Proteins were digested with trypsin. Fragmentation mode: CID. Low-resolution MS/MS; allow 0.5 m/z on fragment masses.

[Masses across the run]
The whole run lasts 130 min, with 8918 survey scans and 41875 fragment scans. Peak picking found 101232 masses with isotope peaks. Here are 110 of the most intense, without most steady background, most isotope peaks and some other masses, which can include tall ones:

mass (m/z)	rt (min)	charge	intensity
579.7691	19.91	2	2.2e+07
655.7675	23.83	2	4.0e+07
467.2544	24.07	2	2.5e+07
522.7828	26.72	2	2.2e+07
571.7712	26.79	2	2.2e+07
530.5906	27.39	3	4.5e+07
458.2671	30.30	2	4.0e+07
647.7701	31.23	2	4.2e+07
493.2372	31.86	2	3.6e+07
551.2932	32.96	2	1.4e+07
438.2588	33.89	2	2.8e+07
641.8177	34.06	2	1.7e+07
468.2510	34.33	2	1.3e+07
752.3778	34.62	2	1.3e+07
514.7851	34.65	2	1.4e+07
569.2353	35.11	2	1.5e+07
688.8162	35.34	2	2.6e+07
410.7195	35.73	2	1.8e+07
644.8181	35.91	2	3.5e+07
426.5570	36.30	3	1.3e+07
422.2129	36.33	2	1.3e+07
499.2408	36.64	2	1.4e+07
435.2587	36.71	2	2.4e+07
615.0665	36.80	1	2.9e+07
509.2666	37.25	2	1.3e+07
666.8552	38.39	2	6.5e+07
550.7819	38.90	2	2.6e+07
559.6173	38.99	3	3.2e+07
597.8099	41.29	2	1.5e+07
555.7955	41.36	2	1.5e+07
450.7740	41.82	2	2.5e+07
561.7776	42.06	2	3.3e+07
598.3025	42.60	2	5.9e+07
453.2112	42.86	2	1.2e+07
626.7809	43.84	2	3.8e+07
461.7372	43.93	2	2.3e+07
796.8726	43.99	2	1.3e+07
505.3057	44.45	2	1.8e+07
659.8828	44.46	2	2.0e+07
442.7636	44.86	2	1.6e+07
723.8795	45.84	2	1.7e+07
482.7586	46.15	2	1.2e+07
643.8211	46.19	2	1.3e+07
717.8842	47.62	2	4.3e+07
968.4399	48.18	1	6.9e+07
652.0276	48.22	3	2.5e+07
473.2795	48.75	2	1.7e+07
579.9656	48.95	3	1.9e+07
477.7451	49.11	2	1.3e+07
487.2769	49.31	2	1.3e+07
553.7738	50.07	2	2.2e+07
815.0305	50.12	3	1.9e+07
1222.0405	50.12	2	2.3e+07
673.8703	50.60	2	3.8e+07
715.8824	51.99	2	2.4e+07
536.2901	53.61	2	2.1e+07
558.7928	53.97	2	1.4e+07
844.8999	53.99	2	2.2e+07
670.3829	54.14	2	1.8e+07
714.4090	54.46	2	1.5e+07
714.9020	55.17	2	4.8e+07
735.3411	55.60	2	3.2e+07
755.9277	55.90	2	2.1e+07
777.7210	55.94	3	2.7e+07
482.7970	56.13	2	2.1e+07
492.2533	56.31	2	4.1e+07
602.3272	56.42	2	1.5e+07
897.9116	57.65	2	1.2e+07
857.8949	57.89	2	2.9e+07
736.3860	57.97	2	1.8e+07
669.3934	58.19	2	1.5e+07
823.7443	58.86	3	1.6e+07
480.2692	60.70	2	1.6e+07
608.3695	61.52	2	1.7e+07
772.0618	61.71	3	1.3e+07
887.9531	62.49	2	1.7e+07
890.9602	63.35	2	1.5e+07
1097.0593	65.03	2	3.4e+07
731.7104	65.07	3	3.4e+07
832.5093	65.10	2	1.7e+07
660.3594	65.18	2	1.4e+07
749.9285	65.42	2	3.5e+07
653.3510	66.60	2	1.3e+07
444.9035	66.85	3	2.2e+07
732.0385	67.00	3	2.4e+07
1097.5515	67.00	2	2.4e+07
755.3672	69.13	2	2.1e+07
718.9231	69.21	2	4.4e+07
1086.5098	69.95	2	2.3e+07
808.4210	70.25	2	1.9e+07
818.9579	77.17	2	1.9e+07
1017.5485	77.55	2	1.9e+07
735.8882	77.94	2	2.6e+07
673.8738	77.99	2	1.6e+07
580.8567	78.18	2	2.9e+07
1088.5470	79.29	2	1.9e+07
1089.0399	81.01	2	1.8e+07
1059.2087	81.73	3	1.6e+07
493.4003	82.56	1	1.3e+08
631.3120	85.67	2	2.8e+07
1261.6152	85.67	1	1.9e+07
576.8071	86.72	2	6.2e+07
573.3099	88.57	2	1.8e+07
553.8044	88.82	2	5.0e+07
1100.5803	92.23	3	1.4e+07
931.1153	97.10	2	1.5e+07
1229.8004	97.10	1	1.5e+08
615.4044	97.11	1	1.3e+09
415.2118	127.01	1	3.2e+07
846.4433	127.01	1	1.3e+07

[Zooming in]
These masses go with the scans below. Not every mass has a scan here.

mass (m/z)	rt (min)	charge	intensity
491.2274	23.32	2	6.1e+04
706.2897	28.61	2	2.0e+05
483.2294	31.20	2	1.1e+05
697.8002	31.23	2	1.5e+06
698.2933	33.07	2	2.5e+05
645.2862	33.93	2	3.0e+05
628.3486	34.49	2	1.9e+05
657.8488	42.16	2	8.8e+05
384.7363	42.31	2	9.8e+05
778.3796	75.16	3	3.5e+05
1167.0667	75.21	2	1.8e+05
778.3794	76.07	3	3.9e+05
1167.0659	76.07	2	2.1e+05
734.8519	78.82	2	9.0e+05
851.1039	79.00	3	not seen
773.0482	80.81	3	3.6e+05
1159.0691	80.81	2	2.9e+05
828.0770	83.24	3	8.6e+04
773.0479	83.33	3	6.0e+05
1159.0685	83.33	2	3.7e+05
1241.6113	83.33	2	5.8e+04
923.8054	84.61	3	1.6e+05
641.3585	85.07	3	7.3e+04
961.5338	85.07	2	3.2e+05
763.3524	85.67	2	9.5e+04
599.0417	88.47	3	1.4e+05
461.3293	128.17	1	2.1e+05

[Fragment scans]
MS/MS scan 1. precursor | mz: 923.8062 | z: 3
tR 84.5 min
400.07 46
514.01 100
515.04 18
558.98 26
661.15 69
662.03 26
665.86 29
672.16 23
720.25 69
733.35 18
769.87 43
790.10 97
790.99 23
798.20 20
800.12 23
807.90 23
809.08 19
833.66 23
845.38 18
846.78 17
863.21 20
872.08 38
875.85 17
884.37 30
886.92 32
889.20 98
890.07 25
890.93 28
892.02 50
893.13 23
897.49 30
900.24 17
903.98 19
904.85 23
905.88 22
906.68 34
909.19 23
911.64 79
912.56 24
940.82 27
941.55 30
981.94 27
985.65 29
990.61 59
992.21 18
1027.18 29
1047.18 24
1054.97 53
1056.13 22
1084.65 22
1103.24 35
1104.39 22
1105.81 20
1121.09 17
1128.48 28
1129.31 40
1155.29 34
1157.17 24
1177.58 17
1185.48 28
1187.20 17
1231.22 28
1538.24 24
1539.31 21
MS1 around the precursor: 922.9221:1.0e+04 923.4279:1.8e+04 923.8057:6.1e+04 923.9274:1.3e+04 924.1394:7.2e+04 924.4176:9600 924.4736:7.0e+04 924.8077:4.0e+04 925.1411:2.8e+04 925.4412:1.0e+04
Assignment: EAMNILQNLQGNIVGADVVEFNPQR
Posterior probability: 99%
Other candidates: none found
Peak assignments: 400.07 -> y(3), 514.01 -> y(4), 661.15 -> y(5), 790.10 -> y(6), 889.20 -> y(7), 1103.24 -> y(9), 1231.22 -> y(11), 665.86 -> y(12)^2, 807.90 -> y(15)^2, 872.08 -> y(16)^2, 985.65 -> y(18)^2, 1105.81 -> y(20)^2, 558.98 -> b(5), 672.16 -> b(6), 800.12 -> b(7), 1027.18 -> b(9), 1155.29 -> b(10), 720.25 -> b(13)^2, 769.87 -> b(14)^2, 798.20 -> b(15)^2, 833.66 -> b(16)^2, 940.82 -> b(18)^2, 990.61 -> b(19)^2, 1054.97 -> b(20)^2, 1128.48 -> b(21)^2, 1185.48 -> b(22)^2, 515.04 -> y(4) M+1, 662.03 -> y(5) M+1, 790.99 -> y(6) M+1, 890.07 -> y(7) M+1, 1104.39 -> y(9) M+1

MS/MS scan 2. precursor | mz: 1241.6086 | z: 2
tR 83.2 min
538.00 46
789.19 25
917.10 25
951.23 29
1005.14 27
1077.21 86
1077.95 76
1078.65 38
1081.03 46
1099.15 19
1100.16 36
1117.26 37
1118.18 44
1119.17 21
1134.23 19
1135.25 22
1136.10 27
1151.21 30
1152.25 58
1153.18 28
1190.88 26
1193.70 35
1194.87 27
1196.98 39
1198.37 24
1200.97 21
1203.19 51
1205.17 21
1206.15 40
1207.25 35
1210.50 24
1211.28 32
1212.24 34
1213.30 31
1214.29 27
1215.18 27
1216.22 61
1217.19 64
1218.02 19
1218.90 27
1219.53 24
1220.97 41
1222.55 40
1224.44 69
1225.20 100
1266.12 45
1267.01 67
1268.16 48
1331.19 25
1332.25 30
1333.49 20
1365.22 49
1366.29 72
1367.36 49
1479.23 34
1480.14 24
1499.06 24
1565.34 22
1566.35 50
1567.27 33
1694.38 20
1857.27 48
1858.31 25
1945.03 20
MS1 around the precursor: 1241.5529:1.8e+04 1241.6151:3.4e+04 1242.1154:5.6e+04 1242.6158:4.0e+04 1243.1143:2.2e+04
Assignment: LTDPAQYQSIVDAEWNIIYDK
Posterior probability: 99%
Other candidates: none found
Peak assignments: 538.00 -> y(4), 951.23 -> y(7), 1151.21 -> y(9), 1266.12 -> y(10), 1365.22 -> y(11), 1565.34 -> y(13), 1077.21 -> y(18)^2, 789.19 -> b(7), 917.10 -> b(8), 1117.26 -> b(10), 1216.22 -> b(11), 1331.19 -> b(12), 1099.15 -> b(10)-H2O, 1198.37 -> b(11)-H2O, 1134.23 -> y(9)-NH3 or y(19)^2

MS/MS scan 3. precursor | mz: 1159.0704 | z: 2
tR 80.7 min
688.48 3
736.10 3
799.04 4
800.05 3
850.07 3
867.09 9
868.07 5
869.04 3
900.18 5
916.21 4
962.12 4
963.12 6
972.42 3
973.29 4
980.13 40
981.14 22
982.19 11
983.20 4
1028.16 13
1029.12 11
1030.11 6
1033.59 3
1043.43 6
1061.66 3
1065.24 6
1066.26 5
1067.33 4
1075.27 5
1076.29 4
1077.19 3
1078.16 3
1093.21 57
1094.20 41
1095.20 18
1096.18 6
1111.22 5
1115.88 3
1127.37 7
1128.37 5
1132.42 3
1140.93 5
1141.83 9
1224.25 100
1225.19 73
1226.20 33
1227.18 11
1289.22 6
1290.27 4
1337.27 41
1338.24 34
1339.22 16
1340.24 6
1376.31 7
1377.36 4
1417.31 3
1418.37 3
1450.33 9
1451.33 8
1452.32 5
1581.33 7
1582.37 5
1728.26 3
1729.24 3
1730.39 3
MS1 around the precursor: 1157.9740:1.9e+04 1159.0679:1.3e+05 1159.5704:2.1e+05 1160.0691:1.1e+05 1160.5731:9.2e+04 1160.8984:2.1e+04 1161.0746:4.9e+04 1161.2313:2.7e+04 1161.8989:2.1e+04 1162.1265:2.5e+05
Assignment: LAM[Oxidation]QEFMILPVGATSFSEAMK
Posterior probability: 95%
Other candidates: LAMQEFM[Oxidation]ILPVGATSFSEAMK, 5%
Too few site-determining ions to place the modification firmly.
Peak assignments, assuming the first: 799.04 -> y(7), 900.18 -> y(8), 1028.16 -> y(10), 1127.37 -> y(11), 1224.25 -> y(12), 1337.27 -> y(13), 1450.33 -> y(14), 736.10 -> b(6), 867.09 -> b(7), 980.13 -> b(8), 1093.21 -> b(9), 1289.22 -> b(11), 1417.31 -> b(13), 850.07 -> b(7)-NH3, 962.12 -> b(8)-H2O, 963.12 -> b(8)-NH3, 1075.27 -> b(9)-H2O, 1065.24 -> a(9), 868.07 -> b(7) M+1, 981.14 -> b(8) M+1, 1094.20 -> b(9) M+1, 1128.37 -> y(11) M+1, 1225.19 -> y(12) M+1, 1290.27 -> b(11) M+1, 1338.24 -> y(13) M+1, 1451.33 -> y(14) M+1

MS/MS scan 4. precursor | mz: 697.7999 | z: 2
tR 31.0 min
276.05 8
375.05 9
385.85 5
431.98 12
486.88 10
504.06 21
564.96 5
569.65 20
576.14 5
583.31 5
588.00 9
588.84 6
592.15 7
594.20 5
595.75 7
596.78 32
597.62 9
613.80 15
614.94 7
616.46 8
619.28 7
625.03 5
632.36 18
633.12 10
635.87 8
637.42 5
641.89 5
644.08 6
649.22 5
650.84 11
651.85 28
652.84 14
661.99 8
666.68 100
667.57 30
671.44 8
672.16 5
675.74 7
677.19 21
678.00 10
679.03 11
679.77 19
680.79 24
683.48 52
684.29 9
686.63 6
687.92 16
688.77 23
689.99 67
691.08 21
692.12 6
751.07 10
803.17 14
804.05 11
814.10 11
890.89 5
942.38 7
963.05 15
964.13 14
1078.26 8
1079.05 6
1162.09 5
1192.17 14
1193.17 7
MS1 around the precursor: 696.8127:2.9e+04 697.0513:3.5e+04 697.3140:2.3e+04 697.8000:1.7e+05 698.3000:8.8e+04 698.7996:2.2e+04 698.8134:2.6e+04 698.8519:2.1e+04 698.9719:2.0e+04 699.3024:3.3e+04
Assignment: MANDC[Carbamidomethyl]IGEEVEK
Posterior probability: 99%
Other candidates: none found
Peak assignments: 276.05 -> y(2), 375.05 -> y(3), 504.06 -> y(4), 689.99 -> y(6), 803.17 -> y(7), 963.05 -> y(8), 1078.26 -> y(9), 1192.17 -> y(10), 596.78 -> y(10)^2, 632.36 -> y(11)^2, 431.98 -> b(4), 890.89 -> b(8), 672.16 -> y(6)-H2O, 687.92 -> b(6)-NH3, 688.77 -> parent-H2O^2, 691.08 -> y(6) M+1, 1193.17 -> y(10) M+1

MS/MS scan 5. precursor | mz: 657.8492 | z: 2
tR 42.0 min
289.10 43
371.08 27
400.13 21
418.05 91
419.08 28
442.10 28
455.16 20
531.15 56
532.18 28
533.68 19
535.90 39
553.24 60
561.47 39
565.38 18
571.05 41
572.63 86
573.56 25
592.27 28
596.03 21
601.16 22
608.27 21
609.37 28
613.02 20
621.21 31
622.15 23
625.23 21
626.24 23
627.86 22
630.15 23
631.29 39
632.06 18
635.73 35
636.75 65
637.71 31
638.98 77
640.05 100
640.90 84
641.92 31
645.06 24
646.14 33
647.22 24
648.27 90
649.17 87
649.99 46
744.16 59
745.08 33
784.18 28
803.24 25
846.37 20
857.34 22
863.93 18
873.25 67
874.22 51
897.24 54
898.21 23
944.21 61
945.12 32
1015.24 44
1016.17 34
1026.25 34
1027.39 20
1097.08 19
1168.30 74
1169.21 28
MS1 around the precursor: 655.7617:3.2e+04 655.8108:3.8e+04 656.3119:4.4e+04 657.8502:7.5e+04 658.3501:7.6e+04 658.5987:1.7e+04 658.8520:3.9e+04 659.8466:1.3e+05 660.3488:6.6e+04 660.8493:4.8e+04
Assignment: VAEAAENVLEAAK
Posterior probability: 99%
Other candidates: none found
Peak assignments: 289.10 -> y(3), 418.05 -> y(4), 531.15 -> y(5), 630.15 -> y(6), 744.16 -> y(7), 873.25 -> y(8), 944.21 -> y(9), 1015.24 -> y(10), 572.63 -> y(11)^2, 608.27 -> y(12)^2, 371.08 -> b(4), 442.10 -> b(5), 571.05 -> b(6), 784.18 -> b(8), 897.24 -> b(9), 1026.25 -> b(10), 1168.30 -> b(12), 419.08 -> y(4) M+1, 745.08 -> y(7) M+1, 898.21 -> b(9) M+1, 945.12 -> y(9) M+1, 1016.17 -> y(10) M+1, 1027.39 -> b(10) M+1, 1169.21 -> b(12) M+1

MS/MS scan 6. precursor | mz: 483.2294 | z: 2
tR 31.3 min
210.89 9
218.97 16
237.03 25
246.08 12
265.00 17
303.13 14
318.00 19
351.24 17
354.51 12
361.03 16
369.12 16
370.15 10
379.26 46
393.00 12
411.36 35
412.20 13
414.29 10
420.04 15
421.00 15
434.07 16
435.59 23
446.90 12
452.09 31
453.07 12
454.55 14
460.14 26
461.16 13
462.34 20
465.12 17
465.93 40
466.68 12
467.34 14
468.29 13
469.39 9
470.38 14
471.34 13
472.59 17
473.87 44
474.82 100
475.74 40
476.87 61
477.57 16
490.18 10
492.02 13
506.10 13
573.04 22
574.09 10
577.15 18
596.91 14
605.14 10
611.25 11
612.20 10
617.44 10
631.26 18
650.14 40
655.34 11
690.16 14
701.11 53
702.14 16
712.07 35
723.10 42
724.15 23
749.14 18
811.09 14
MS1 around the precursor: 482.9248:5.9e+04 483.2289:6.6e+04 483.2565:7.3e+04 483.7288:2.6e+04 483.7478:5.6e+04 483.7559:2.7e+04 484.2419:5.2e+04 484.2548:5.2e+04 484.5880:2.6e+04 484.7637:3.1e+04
Assignment: GPVDYMGAR
Posterior probability: 99%
Other candidates: none found
Peak assignments: 246.08 -> y(2), 303.13 -> y(3), 434.07 -> y(4), 712.07 -> y(6), 369.12 -> b(4), 351.24 -> b(4)-H2O, 473.87 -> parent-H2O^2

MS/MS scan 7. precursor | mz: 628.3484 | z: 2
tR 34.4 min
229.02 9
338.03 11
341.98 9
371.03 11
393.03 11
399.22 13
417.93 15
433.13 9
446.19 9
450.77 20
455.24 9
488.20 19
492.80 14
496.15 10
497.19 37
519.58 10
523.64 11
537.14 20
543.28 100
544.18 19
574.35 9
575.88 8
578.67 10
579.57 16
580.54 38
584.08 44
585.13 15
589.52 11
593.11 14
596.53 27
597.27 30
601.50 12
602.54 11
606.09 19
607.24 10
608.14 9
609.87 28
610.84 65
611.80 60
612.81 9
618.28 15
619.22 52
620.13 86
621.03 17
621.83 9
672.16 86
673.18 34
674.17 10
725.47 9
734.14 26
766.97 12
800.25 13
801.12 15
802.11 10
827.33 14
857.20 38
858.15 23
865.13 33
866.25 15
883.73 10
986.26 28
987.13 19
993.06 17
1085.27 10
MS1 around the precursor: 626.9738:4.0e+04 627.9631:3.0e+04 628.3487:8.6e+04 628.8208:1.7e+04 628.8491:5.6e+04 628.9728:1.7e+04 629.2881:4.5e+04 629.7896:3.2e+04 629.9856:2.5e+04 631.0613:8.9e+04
Assignment: VAVEGQPESIVK
Posterior probability: 99%
Other candidates: none found
Peak assignments: 446.19 -> y(4), 672.16 -> y(6), 800.25 -> y(7), 857.20 -> y(8), 986.26 -> y(9), 1085.27 -> y(10), 543.28 -> y(10)^2, 578.67 -> y(11)^2, 399.22 -> b(4), 584.08 -> b(6), 371.03 -> a(4), 619.22 -> parent-H2O^2, 620.13 -> parent-NH3^2, 585.13 -> b(6) M+1, 673.18 -> y(6) M+1, 858.15 -> y(8) M+1, 987.13 -> y(9) M+1

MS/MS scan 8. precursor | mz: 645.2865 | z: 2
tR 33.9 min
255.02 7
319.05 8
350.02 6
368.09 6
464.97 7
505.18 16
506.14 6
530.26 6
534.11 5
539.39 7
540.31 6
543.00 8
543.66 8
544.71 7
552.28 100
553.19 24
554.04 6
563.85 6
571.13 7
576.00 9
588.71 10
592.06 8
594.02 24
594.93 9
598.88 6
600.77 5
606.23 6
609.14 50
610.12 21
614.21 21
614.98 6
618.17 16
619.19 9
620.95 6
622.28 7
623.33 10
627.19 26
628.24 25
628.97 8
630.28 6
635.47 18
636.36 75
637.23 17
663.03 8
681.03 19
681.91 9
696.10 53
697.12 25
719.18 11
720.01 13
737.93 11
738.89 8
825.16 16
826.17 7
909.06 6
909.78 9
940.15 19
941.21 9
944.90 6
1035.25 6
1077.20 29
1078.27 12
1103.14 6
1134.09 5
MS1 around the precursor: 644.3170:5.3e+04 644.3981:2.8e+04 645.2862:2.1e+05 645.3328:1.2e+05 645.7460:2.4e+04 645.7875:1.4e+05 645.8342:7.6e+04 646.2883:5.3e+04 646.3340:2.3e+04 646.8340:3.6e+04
Assignment: GEYDESGPSIVH
Posterior probability: 99%
Other candidates: none found
Peak assignments: 255.02 -> y(2), 368.09 -> y(3), 609.14 -> y(6), 696.10 -> y(7), 825.16 -> y(8), 940.15 -> y(9), 464.97 -> b(4), 594.02 -> b(5), 681.03 -> b(6), 737.93 -> b(7), 1035.25 -> b(10), 534.11 -> y(5)-H2O, 576.00 -> b(5)-H2O, 663.03 -> b(6)-H2O, 720.01 -> b(7)-H2O, 552.28 -> y(5) or y(10)^2, 636.36 -> parent-H2O^2, 594.93 -> b(5) M+1, 610.12 -> y(6) M+1, 681.91 -> b(6) M+1, 697.12 -> y(7) M+1, 826.17 -> y(8) M+1, 941.21 -> y(9) M+1

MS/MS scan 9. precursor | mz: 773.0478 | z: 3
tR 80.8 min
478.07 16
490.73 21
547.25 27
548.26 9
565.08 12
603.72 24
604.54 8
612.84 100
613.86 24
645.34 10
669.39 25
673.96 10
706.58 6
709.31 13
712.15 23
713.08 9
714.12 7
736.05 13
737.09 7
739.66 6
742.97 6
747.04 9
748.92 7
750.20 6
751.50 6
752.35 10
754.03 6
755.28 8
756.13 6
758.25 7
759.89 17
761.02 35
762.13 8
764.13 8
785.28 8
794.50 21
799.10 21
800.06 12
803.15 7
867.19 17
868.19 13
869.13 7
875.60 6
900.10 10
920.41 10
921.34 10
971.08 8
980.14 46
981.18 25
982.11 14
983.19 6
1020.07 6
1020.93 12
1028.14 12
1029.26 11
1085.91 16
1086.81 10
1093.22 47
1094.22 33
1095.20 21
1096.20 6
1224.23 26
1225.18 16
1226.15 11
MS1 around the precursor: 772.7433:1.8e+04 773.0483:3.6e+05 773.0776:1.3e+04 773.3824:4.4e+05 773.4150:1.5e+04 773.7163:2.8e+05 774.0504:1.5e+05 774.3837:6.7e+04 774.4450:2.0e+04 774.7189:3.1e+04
Same neutral mass as scan 3, in a different charge state and at about the same time. Shared peaks include scan 3's b(6), b(7), b(8), b(9), y(7), y(8), y(10) and y(12).
Assignment: LAM[Oxidation]QEFMILPVGATSFSEAMK
Posterior probability: 75%
Other candidates: LAMQEFM[Oxidation]ILPVGATSFSEAMK, 20%
Too few site-determining ions to place the modification firmly.
Peak assignments, assuming the first: 478.07 -> y(4), 565.08 -> y(5), 712.15 -> y(6), 799.10 -> y(7), 900.10 -> y(8), 971.08 -> y(9), 1028.14 -> y(10), 1224.23 -> y(12), 612.84 -> y(12)^2, 669.39 -> y(13)^2, 736.05 -> b(6), 867.19 -> b(7), 980.14 -> b(8), 1093.22 -> b(9), 645.34 -> b(11)^2, 673.96 -> b(12)^2, 709.31 -> b(13)^2, 759.89 -> b(14)^2, 803.15 -> b(15)^2, 1085.91 -> b(20)^2, 920.41 -> b(17)^2 or y(17)-H2O^2, 713.08 -> y(6) M+1, 737.09 -> b(6) M+1, 800.06 -> y(7) M+1, 981.18 -> b(8) M+1, 1094.22 -> b(9) M+1, 1225.18 -> y(12) M+1

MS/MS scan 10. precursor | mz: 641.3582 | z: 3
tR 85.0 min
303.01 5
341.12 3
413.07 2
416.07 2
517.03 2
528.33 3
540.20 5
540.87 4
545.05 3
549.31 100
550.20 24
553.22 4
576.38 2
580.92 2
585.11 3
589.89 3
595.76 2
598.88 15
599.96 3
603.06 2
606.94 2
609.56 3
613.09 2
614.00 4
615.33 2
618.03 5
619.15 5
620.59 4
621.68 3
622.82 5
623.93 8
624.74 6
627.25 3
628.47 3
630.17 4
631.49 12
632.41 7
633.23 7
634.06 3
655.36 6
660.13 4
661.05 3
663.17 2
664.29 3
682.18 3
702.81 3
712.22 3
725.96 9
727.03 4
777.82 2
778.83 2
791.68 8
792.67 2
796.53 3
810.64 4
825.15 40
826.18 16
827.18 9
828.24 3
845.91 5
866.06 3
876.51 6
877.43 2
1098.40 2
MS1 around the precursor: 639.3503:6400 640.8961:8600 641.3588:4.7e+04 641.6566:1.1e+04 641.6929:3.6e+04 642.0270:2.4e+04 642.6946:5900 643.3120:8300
Assignment: AVIDDVLVPLNLDEIAGR
Posterior probability: 90%
Other candidates: none found
Peak assignments: 303.01 -> y(3), 416.07 -> y(4), 545.05 -> y(5), 660.13 -> y(6), 549.31 -> y(10)^2, 598.88 -> y(11)^2, 655.36 -> y(12)^2, 613.09 -> b(6), 725.96 -> b(7), 825.15 -> b(8), 631.49 -> b(12)^2, 727.03 -> b(7) M+1, 826.18 -> b(8) M+1

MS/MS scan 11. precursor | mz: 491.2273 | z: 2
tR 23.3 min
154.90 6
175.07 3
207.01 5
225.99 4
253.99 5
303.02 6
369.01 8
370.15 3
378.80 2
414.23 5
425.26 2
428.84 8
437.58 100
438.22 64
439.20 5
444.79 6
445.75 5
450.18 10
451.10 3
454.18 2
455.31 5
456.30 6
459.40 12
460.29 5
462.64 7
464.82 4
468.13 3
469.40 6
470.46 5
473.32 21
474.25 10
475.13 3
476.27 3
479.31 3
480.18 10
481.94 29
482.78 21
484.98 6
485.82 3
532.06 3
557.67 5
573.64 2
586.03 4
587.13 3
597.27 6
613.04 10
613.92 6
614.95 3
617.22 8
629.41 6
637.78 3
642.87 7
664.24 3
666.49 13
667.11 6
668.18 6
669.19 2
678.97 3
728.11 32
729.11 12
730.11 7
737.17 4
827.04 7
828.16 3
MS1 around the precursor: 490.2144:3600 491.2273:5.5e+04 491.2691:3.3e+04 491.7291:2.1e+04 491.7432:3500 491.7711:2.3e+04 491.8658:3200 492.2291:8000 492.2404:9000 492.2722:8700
Compared with scan 6, this peptide measures about 16.00 Da heavier. Shared peaks include scan 6's b(4) and y(3). Moved by the same mass: scan 6's y(4) to 450.18, y(6) to 728.11.
Assignment: GPVDYM[Oxidation]GAR
Posterior probability: 99%
Other candidates: none found
Peak assignments: 175.07 -> y(1), 303.02 -> y(3), 450.18 -> y(4), 613.04 -> y(5), 728.11 -> y(6), 154.90 -> b(2), 253.99 -> b(3), 369.01 -> b(4), 532.06 -> b(5), 225.99 -> a(3), 481.94 -> parent-H2O^2, 370.15 -> b(4) M+1, 451.10 -> y(4) M+1, 729.11 -> y(6) M+1

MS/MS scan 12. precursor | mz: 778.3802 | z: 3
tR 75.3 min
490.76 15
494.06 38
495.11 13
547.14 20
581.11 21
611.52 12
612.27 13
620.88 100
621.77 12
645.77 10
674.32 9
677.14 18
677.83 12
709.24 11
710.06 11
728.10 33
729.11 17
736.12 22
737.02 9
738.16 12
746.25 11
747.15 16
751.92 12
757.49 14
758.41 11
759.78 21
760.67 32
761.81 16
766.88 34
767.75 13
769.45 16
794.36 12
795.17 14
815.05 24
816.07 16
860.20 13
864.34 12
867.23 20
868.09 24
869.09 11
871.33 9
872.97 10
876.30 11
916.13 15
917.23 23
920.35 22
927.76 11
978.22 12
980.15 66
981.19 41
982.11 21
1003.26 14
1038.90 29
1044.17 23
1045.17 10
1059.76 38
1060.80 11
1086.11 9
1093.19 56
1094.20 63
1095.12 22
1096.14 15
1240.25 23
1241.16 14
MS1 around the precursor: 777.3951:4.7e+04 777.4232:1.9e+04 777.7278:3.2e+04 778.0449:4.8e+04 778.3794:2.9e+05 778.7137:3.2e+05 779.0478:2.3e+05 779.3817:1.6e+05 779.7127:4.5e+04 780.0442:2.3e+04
Against scan 3, the neutral mass is about 15.99 Da heavier. Recurring here: that scan's b(6), b(7), b(8) and b(9). Moved by the same mass: scan 3's y(7) to 815.05, y(8) to 916.13, y(10) to 1044.17, y(12) to 1240.25.
Assignment: LAM[Oxidation]QEFMILPVGATSFSEAM[Oxidation]K
Posterior probability: 90%
Other candidates: LAMQEFM[Oxidation]ILPVGATSFSEAM[Oxidation]K, 5%
Too few site-determining ions to place the modification firmly.
Peak assignments, assuming the first: 494.06 -> y(4), 581.11 -> y(5), 728.10 -> y(6), 815.05 -> y(7), 916.13 -> y(8), 1044.17 -> y(10), 1240.25 -> y(12), 620.88 -> y(12)^2, 677.14 -> y(13)^2, 872.97 -> y(16)^2, 736.12 -> b(6), 867.23 -> b(7), 980.15 -> b(8), 1093.19 -> b(9), 709.24 -> b(13)^2, 759.78 -> b(14)^2, 920.35 -> b(17)^2, 1094.20 -> b(20)^2, 710.06 -> y(6)-H2O, 495.11 -> y(4) M+1, 729.11 -> y(6) M+1, 737.02 -> b(6) M+1, 816.07 -> y(7) M+1, 981.19 -> b(8) M+1, 1045.17 -> y(10) M+1, 1241.16 -> y(12) M+1

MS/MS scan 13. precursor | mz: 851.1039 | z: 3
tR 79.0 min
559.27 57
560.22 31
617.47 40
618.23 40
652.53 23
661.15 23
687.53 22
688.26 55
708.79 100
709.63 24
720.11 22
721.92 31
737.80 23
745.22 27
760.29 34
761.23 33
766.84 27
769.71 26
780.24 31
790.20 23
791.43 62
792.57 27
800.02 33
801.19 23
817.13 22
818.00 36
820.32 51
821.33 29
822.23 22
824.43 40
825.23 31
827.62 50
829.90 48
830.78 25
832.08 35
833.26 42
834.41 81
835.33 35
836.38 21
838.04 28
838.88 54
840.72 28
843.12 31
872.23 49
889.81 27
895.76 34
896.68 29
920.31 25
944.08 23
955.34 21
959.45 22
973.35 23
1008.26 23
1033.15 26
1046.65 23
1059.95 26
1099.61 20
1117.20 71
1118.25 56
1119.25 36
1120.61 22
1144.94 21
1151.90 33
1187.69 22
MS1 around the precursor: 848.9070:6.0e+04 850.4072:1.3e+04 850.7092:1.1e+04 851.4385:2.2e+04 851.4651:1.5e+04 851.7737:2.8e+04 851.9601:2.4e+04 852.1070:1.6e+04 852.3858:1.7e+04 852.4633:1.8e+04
Assignment: IELSSLTQTNM[Oxidation]SLPFITATADGPK
Posterior probability: 50%
Other candidates: none found
Peak assignments: 760.29 -> y(8), 790.20 -> y(15)^2, 840.72 -> y(16)^2, 872.23 -> b(8), 973.35 -> b(9), 661.15 -> b(12)^2, 1033.15 -> b(19)^2, 955.34 -> b(9)-H2O or y(18)^2, 1117.20 -> y(11) or b(21)-H2O^2

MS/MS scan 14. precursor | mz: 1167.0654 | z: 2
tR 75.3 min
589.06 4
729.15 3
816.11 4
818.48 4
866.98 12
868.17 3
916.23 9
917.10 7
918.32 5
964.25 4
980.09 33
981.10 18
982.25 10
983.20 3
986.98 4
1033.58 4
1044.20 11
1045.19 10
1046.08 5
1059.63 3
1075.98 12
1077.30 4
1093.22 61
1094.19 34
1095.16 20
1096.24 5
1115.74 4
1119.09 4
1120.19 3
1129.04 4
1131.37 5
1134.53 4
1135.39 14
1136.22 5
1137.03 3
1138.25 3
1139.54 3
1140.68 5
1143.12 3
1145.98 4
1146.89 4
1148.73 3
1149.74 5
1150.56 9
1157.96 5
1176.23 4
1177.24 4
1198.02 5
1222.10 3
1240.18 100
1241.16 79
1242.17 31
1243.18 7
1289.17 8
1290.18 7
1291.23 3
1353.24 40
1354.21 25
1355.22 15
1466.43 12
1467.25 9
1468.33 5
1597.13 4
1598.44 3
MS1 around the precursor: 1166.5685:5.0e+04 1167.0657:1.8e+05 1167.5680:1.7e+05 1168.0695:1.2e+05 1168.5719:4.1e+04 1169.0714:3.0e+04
Same neutral mass as scan 12, in a different charge state and at about the same time. Shared peaks include that scan's b(7), b(8), b(9), y(8), y(10) and y(12).
Assignment: LAM[Oxidation]QEFMILPVGATSFSEAM[Oxidation]K
Posterior probability: 65%
Other candidates: LAMQEFM[Oxidation]ILPVGATSFSEAM[Oxidation]K, 25%
Too few site-determining ions to place the modification firmly.
Peak assignments, assuming the first: 916.23 -> y(8), 986.98 -> y(9), 1044.20 -> y(10), 1143.12 -> y(11), 1240.18 -> y(12), 1353.24 -> y(13), 1466.43 -> y(14), 589.06 -> b(5), 866.98 -> b(7), 980.09 -> b(8), 1093.22 -> b(9), 1289.17 -> b(11), 868.17 -> b(7) M+1, 917.10 -> y(8) M+1, 981.10 -> b(8) M+1, 1094.19 -> b(9) M+1, 1241.16 -> y(12) M+1, 1290.18 -> b(11) M+1, 1354.21 -> y(13) M+1, 1467.25 -> y(14) M+1

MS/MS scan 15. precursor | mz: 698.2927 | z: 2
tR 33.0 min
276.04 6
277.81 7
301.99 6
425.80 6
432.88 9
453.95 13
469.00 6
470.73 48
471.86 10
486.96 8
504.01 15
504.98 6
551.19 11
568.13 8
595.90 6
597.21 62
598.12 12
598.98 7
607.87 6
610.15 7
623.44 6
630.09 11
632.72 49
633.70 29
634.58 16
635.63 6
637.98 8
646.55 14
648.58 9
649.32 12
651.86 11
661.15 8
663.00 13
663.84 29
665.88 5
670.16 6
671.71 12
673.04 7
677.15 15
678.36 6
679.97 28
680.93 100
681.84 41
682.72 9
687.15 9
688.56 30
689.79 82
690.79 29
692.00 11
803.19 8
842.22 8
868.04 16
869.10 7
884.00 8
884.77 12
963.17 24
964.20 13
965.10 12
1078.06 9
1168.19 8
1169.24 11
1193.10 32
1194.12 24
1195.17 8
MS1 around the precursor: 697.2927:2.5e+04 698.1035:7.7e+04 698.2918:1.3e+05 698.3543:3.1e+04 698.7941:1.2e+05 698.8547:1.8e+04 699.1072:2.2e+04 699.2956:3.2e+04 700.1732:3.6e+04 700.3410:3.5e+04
Against scan 4, the neutral mass is about 0.99 Da heavier. Shared peaks include scan 4's y(2), y(4), y(7), y(8), y(9), y(10)^2 and y(11)^2.
Assignment: MAN[Deamidated]DC[Carbamidomethyl]IGEEVEK
Posterior probability: 98%
Other candidates: none found
Peak assignments: 276.04 -> y(2), 504.01 -> y(4), 803.19 -> y(7), 963.17 -> y(8), 1078.06 -> y(9), 1193.10 -> y(10), 597.21 -> y(10)^2, 632.72 -> y(11)^2, 432.88 -> b(4), 486.96 -> y(4)-NH3, 673.04 -> y(6)-NH3, 504.98 -> y(4) M+1, 964.20 -> y(8) M+1, 1194.12 -> y(10) M+1

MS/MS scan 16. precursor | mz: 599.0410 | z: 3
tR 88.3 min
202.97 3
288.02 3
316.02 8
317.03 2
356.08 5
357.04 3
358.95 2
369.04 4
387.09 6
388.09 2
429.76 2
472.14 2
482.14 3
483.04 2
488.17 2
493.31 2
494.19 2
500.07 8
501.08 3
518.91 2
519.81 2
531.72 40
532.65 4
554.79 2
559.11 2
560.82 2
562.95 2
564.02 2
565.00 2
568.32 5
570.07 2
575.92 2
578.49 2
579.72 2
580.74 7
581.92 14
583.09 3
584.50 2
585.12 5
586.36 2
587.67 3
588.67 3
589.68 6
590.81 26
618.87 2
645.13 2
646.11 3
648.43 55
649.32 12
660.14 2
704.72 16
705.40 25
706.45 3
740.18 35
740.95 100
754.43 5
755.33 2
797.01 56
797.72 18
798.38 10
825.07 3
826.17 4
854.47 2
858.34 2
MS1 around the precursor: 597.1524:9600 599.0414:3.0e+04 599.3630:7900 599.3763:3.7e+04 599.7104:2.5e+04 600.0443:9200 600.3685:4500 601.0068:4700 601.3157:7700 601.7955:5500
Assignment: SDIALPVIKPLLQFLK
Posterior probability: 99%
Other candidates: none found
Peak assignments: 705.40 -> y(12)^2, 740.95 -> y(13)^2, 797.01 -> y(14)^2, 531.72 -> y(14)^3, 854.47 -> y(15)^2, 202.97 -> b(2), 316.02 -> b(3), 387.09 -> b(4), 500.07 -> b(5), 825.07 -> b(15)^2, 369.04 -> b(4)-H2O, 482.14 -> b(5)-H2O, 288.02 -> a(3), 648.43 -> y(5) or y(11)^2, 388.09 -> b(4) M+1, 501.08 -> b(5) M+1

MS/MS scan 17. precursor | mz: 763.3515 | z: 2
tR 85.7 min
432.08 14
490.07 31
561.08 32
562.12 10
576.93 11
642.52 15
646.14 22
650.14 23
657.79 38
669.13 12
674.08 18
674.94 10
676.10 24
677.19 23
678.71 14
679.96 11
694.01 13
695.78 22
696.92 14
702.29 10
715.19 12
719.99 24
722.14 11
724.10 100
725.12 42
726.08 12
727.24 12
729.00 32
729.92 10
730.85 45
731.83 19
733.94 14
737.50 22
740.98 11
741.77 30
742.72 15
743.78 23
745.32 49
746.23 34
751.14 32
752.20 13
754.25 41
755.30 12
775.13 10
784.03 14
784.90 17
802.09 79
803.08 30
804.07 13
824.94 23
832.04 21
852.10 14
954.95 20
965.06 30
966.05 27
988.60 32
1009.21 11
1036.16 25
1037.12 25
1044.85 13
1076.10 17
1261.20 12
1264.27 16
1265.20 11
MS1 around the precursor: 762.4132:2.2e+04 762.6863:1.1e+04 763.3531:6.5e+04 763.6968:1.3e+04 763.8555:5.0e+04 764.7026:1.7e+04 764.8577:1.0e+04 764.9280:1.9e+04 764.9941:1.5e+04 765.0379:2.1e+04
Assignment: EFNPWQYADLSGV
Posterior probability: 90%
Other candidates: none found
Peak assignments: 490.07 -> y(5), 561.08 -> y(6), 724.10 -> y(7), 852.10 -> y(8), 674.08 -> b(5), 802.09 -> b(6), 1036.16 -> b(8), 1264.27 -> b(10), 784.03 -> b(6)-H2O, 646.14 -> a(5), 754.25 -> parent-H2O^2, 562.12 -> y(6) M+1, 725.12 -> y(7) M+1, 803.08 -> b(6) M+1, 1265.20 -> b(10) M+1

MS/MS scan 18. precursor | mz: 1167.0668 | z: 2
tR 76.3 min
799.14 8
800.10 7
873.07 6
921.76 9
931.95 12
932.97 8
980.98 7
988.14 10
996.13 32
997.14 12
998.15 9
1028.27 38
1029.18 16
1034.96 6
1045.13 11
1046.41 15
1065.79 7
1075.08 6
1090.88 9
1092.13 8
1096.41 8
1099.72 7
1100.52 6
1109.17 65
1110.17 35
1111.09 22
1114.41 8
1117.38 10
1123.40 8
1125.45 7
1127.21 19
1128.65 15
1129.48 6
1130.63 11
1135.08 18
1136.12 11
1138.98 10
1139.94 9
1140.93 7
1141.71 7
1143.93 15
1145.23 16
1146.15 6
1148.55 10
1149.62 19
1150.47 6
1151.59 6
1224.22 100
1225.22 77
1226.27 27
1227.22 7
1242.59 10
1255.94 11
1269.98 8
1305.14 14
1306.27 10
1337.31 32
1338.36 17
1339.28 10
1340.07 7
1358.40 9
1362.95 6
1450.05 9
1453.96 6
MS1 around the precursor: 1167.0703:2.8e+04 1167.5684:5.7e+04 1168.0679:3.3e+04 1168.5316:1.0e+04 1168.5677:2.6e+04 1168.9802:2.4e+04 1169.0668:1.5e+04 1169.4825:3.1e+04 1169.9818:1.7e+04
Relative to scan 3, the neutral mass is about 15.99 Da heavier. Recurring here: that scan's y(10), y(11), y(12) and y(13). Shifted by that mass: scan 3's b(8) to 996.13, b(9) to 1109.17.
Assignment: LAM[Oxidation]QEFM[Oxidation]ILPVGATSFSEAMK
Posterior probability: 90%
Other candidates: none found
Peak assignments: 1028.27 -> y(10), 1127.21 -> y(11), 1224.22 -> y(12), 1337.31 -> y(13), 996.13 -> b(8), 1109.17 -> b(9), 997.14 -> b(8) M+1, 1029.18 -> y(10) M+1, 1110.17 -> b(9) M+1, 1225.22 -> y(12) M+1, 1338.36 -> y(13) M+1

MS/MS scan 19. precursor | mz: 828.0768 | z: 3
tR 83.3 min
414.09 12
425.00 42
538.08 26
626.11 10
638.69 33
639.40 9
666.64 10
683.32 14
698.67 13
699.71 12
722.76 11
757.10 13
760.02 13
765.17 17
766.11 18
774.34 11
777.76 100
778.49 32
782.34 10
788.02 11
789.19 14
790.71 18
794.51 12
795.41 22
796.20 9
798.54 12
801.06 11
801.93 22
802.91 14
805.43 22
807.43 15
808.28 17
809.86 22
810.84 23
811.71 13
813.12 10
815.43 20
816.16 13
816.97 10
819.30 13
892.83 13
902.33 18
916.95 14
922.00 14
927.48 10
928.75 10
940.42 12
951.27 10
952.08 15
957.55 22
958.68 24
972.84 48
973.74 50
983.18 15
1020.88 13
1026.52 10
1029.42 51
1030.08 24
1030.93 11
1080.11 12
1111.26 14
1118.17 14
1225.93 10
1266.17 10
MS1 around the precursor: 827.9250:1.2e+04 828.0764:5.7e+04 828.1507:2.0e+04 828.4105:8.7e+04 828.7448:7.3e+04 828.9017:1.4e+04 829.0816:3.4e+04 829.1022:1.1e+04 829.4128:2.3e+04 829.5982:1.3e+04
The same neutral mass as scan 2, in a different charge state and at about the same time. Shared peaks include scan 2's b(7), y(4) and y(7).
Assignment: LTDPAQYQSIVDAEWNIIYDK
Posterior probability: 90%
Other candidates: none found
Peak assignments: 425.00 -> y(3), 538.08 -> y(4), 765.17 -> y(6), 951.27 -> y(7), 683.32 -> y(11)^2, 928.75 -> y(15)^2, 626.11 -> b(6), 789.19 -> b(7), 972.84 -> b(17)^2, 1029.42 -> b(18)^2

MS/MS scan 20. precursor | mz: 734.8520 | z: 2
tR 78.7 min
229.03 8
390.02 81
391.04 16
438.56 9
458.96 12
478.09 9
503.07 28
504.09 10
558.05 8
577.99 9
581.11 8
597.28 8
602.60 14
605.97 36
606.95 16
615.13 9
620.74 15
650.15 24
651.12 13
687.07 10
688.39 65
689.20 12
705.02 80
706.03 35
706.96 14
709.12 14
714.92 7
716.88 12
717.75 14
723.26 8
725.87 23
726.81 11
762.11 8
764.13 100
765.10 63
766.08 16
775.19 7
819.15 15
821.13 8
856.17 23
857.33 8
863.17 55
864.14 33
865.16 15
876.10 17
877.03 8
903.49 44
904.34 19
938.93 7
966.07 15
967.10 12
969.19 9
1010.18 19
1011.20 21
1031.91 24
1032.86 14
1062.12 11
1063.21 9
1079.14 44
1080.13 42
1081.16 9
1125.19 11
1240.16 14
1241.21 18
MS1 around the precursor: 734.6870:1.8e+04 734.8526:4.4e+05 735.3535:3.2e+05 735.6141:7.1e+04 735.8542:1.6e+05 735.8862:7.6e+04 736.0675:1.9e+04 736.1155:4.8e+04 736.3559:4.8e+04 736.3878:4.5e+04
Assignment: DLDDFVNFINEK
Posterior probability: 99%
Other candidates: none found
Peak assignments: 390.02 -> y(3), 503.07 -> y(4), 650.15 -> y(5), 764.13 -> y(6), 863.17 -> y(7), 1010.18 -> y(8), 1125.19 -> y(9), 620.74 -> y(10)^2, 458.96 -> b(4), 605.97 -> b(5), 705.02 -> b(6), 819.15 -> b(7), 966.07 -> b(8), 1079.14 -> b(9), 687.07 -> b(6)-H2O, 577.99 -> a(5), 725.87 -> parent-H2O^2, 391.04 -> y(3) M+1, 504.09 -> y(4) M+1, 606.95 -> b(5) M+1, 651.12 -> y(5) M+1, 706.03 -> b(6) M+1, 765.10 -> y(6) M+1, 864.14 -> y(7) M+1

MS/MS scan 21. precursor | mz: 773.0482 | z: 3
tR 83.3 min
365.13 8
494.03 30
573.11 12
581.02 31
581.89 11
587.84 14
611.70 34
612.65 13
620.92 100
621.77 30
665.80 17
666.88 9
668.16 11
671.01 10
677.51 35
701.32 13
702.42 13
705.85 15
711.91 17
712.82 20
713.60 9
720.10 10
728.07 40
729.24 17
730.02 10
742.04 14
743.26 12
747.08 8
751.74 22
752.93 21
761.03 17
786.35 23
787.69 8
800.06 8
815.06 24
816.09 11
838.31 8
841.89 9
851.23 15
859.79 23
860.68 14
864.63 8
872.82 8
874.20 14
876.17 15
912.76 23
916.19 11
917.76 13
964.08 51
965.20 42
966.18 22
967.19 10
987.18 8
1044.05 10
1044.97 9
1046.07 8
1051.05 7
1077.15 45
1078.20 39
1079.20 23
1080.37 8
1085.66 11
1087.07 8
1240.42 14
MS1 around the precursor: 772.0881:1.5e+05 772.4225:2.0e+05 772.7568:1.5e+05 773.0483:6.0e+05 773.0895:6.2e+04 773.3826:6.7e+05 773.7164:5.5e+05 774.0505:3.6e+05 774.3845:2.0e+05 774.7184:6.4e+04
Compared with scan 12, this peptide measures about 16.00 Da lighter. The peaks in common include that scan's y(6), y(7), y(8), y(10), y(12), y(12)^2, y(13)^2 and y(16)^2. Moved by the same mass, divided by the ion's charge: scan 12's b(6) to 720.10, b(7) to 851.23, b(8) to 964.08, b(13)^2 to 701.32, b(14)^2 to 751.74.
Assignment: LAMQEFMILPVGATSFSEAM[Oxidation]K
Posterior probability: 99%
Other candidates: none found
Peak assignments: 365.13 -> y(3), 494.03 -> y(4), 581.02 -> y(5), 728.07 -> y(6), 815.06 -> y(7), 916.19 -> y(8), 987.18 -> y(9), 1044.05 -> y(10), 1240.42 -> y(12), 620.92 -> y(12)^2, 677.51 -> y(13)^2, 872.82 -> y(16)^2, 573.11 -> b(5), 720.10 -> b(6), 851.23 -> b(7), 964.08 -> b(8), 587.84 -> b(10)^2, 665.80 -> b(12)^2, 701.32 -> b(13)^2, 751.74 -> b(14)^2, 1085.66 -> b(20)^2, 786.35 -> b(15)-H2O^2, 859.79 -> b(16)-H2O^2, 1077.15 -> b(9) or b(20)-H2O^2, 581.89 -> y(5) M+1, 729.24 -> y(6) M+1, 816.09 -> y(7) M+1, 1044.97 -> y(10) M+1

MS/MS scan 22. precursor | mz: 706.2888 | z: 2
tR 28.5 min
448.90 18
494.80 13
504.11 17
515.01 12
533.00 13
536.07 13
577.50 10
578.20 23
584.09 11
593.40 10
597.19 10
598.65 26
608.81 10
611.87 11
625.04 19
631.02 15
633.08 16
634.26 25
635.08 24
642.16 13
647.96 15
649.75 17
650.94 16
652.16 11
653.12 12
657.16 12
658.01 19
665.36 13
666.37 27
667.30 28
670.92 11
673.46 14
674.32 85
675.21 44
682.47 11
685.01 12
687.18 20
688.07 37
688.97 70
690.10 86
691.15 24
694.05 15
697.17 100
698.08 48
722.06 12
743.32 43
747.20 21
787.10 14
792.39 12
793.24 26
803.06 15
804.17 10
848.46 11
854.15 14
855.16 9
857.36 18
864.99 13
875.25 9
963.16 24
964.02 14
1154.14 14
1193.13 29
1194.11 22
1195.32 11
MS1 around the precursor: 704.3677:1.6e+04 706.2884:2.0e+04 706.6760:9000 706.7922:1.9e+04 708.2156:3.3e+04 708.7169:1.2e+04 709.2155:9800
Relative to scan 15, this peptide measures about 15.99 Da heavier. Shared peaks include scan 15's y(4), y(7), y(8), y(10) and y(10)^2. Shifted by that mass: scan 15's b(4) to 448.90.
Assignment: M[Oxidation]AN[Deamidated]DC[Carbamidomethyl]IGEEVEK
Posterior probability: 95%
Other candidates: none found
Peak assignments: 504.11 -> y(4), 633.08 -> y(5), 690.10 -> y(6), 803.06 -> y(7), 963.16 -> y(8), 1193.13 -> y(10), 597.19 -> y(10)^2, 448.90 -> b(4), 608.81 -> b(5), 722.06 -> b(6), 697.17 -> parent-H2O^2, 691.15 -> y(6) M+1, 964.02 -> y(8) M+1, 1194.11 -> y(10) M+1

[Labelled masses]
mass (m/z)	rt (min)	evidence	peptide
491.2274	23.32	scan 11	GPVDYM[Oxidation]GAR
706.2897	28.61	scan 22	M[Oxidation]AN[Deamidated]DC[Carbamidomethyl]IGEEVEK
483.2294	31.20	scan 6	GPVDYMGAR
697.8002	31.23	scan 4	MANDC[Carbamidomethyl]IGEEVEK
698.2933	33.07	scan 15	MAN[Deamidated]DC[Carbamidomethyl]IGEEVEK
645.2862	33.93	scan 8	GEYDESGPSIVH
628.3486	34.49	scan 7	VAVEGQPESIVK
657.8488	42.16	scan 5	VAEAAENVLEAAK
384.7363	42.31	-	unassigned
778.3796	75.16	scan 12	LAM[Oxidation]QEFMILPVGATSFSEAM[Oxidation]K (site uncertain)
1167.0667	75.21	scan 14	LAM[Oxidation]QEFMILPVGATSFSEAM[Oxidation]K (site uncertain)
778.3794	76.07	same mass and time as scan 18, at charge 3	LAM[Oxidation]QEFM[Oxidation]ILPVGATSFSEAMK
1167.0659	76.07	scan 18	LAM[Oxidation]QEFM[Oxidation]ILPVGATSFSEAMK
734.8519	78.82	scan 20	DLDDFVNFINEK
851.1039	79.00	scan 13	IELSSLTQTNM[Oxidation]SLPFITATADGPK (only a guess)
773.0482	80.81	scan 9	LAM[Oxidation]QEFMILPVGATSFSEAMK (site uncertain)
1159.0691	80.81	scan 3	LAM[Oxidation]QEFMILPVGATSFSEAMK (site uncertain)
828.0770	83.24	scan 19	LTDPAQYQSIVDAEWNIIYDK
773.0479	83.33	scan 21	LAMQEFMILPVGATSFSEAM[Oxidation]K
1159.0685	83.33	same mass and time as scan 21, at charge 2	LAMQEFMILPVGATSFSEAM[Oxidation]K
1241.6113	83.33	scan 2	LTDPAQYQSIVDAEWNIIYDK
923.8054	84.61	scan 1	EAMNILQNLQGNIVGADVVEFNPQR
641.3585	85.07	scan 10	AVIDDVLVPLNLDEIAGR
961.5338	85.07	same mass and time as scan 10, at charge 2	AVIDDVLVPLNLDEIAGR
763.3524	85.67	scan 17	EFNPWQYADLSGV
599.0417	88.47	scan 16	SDIALPVIKPLLQFLK
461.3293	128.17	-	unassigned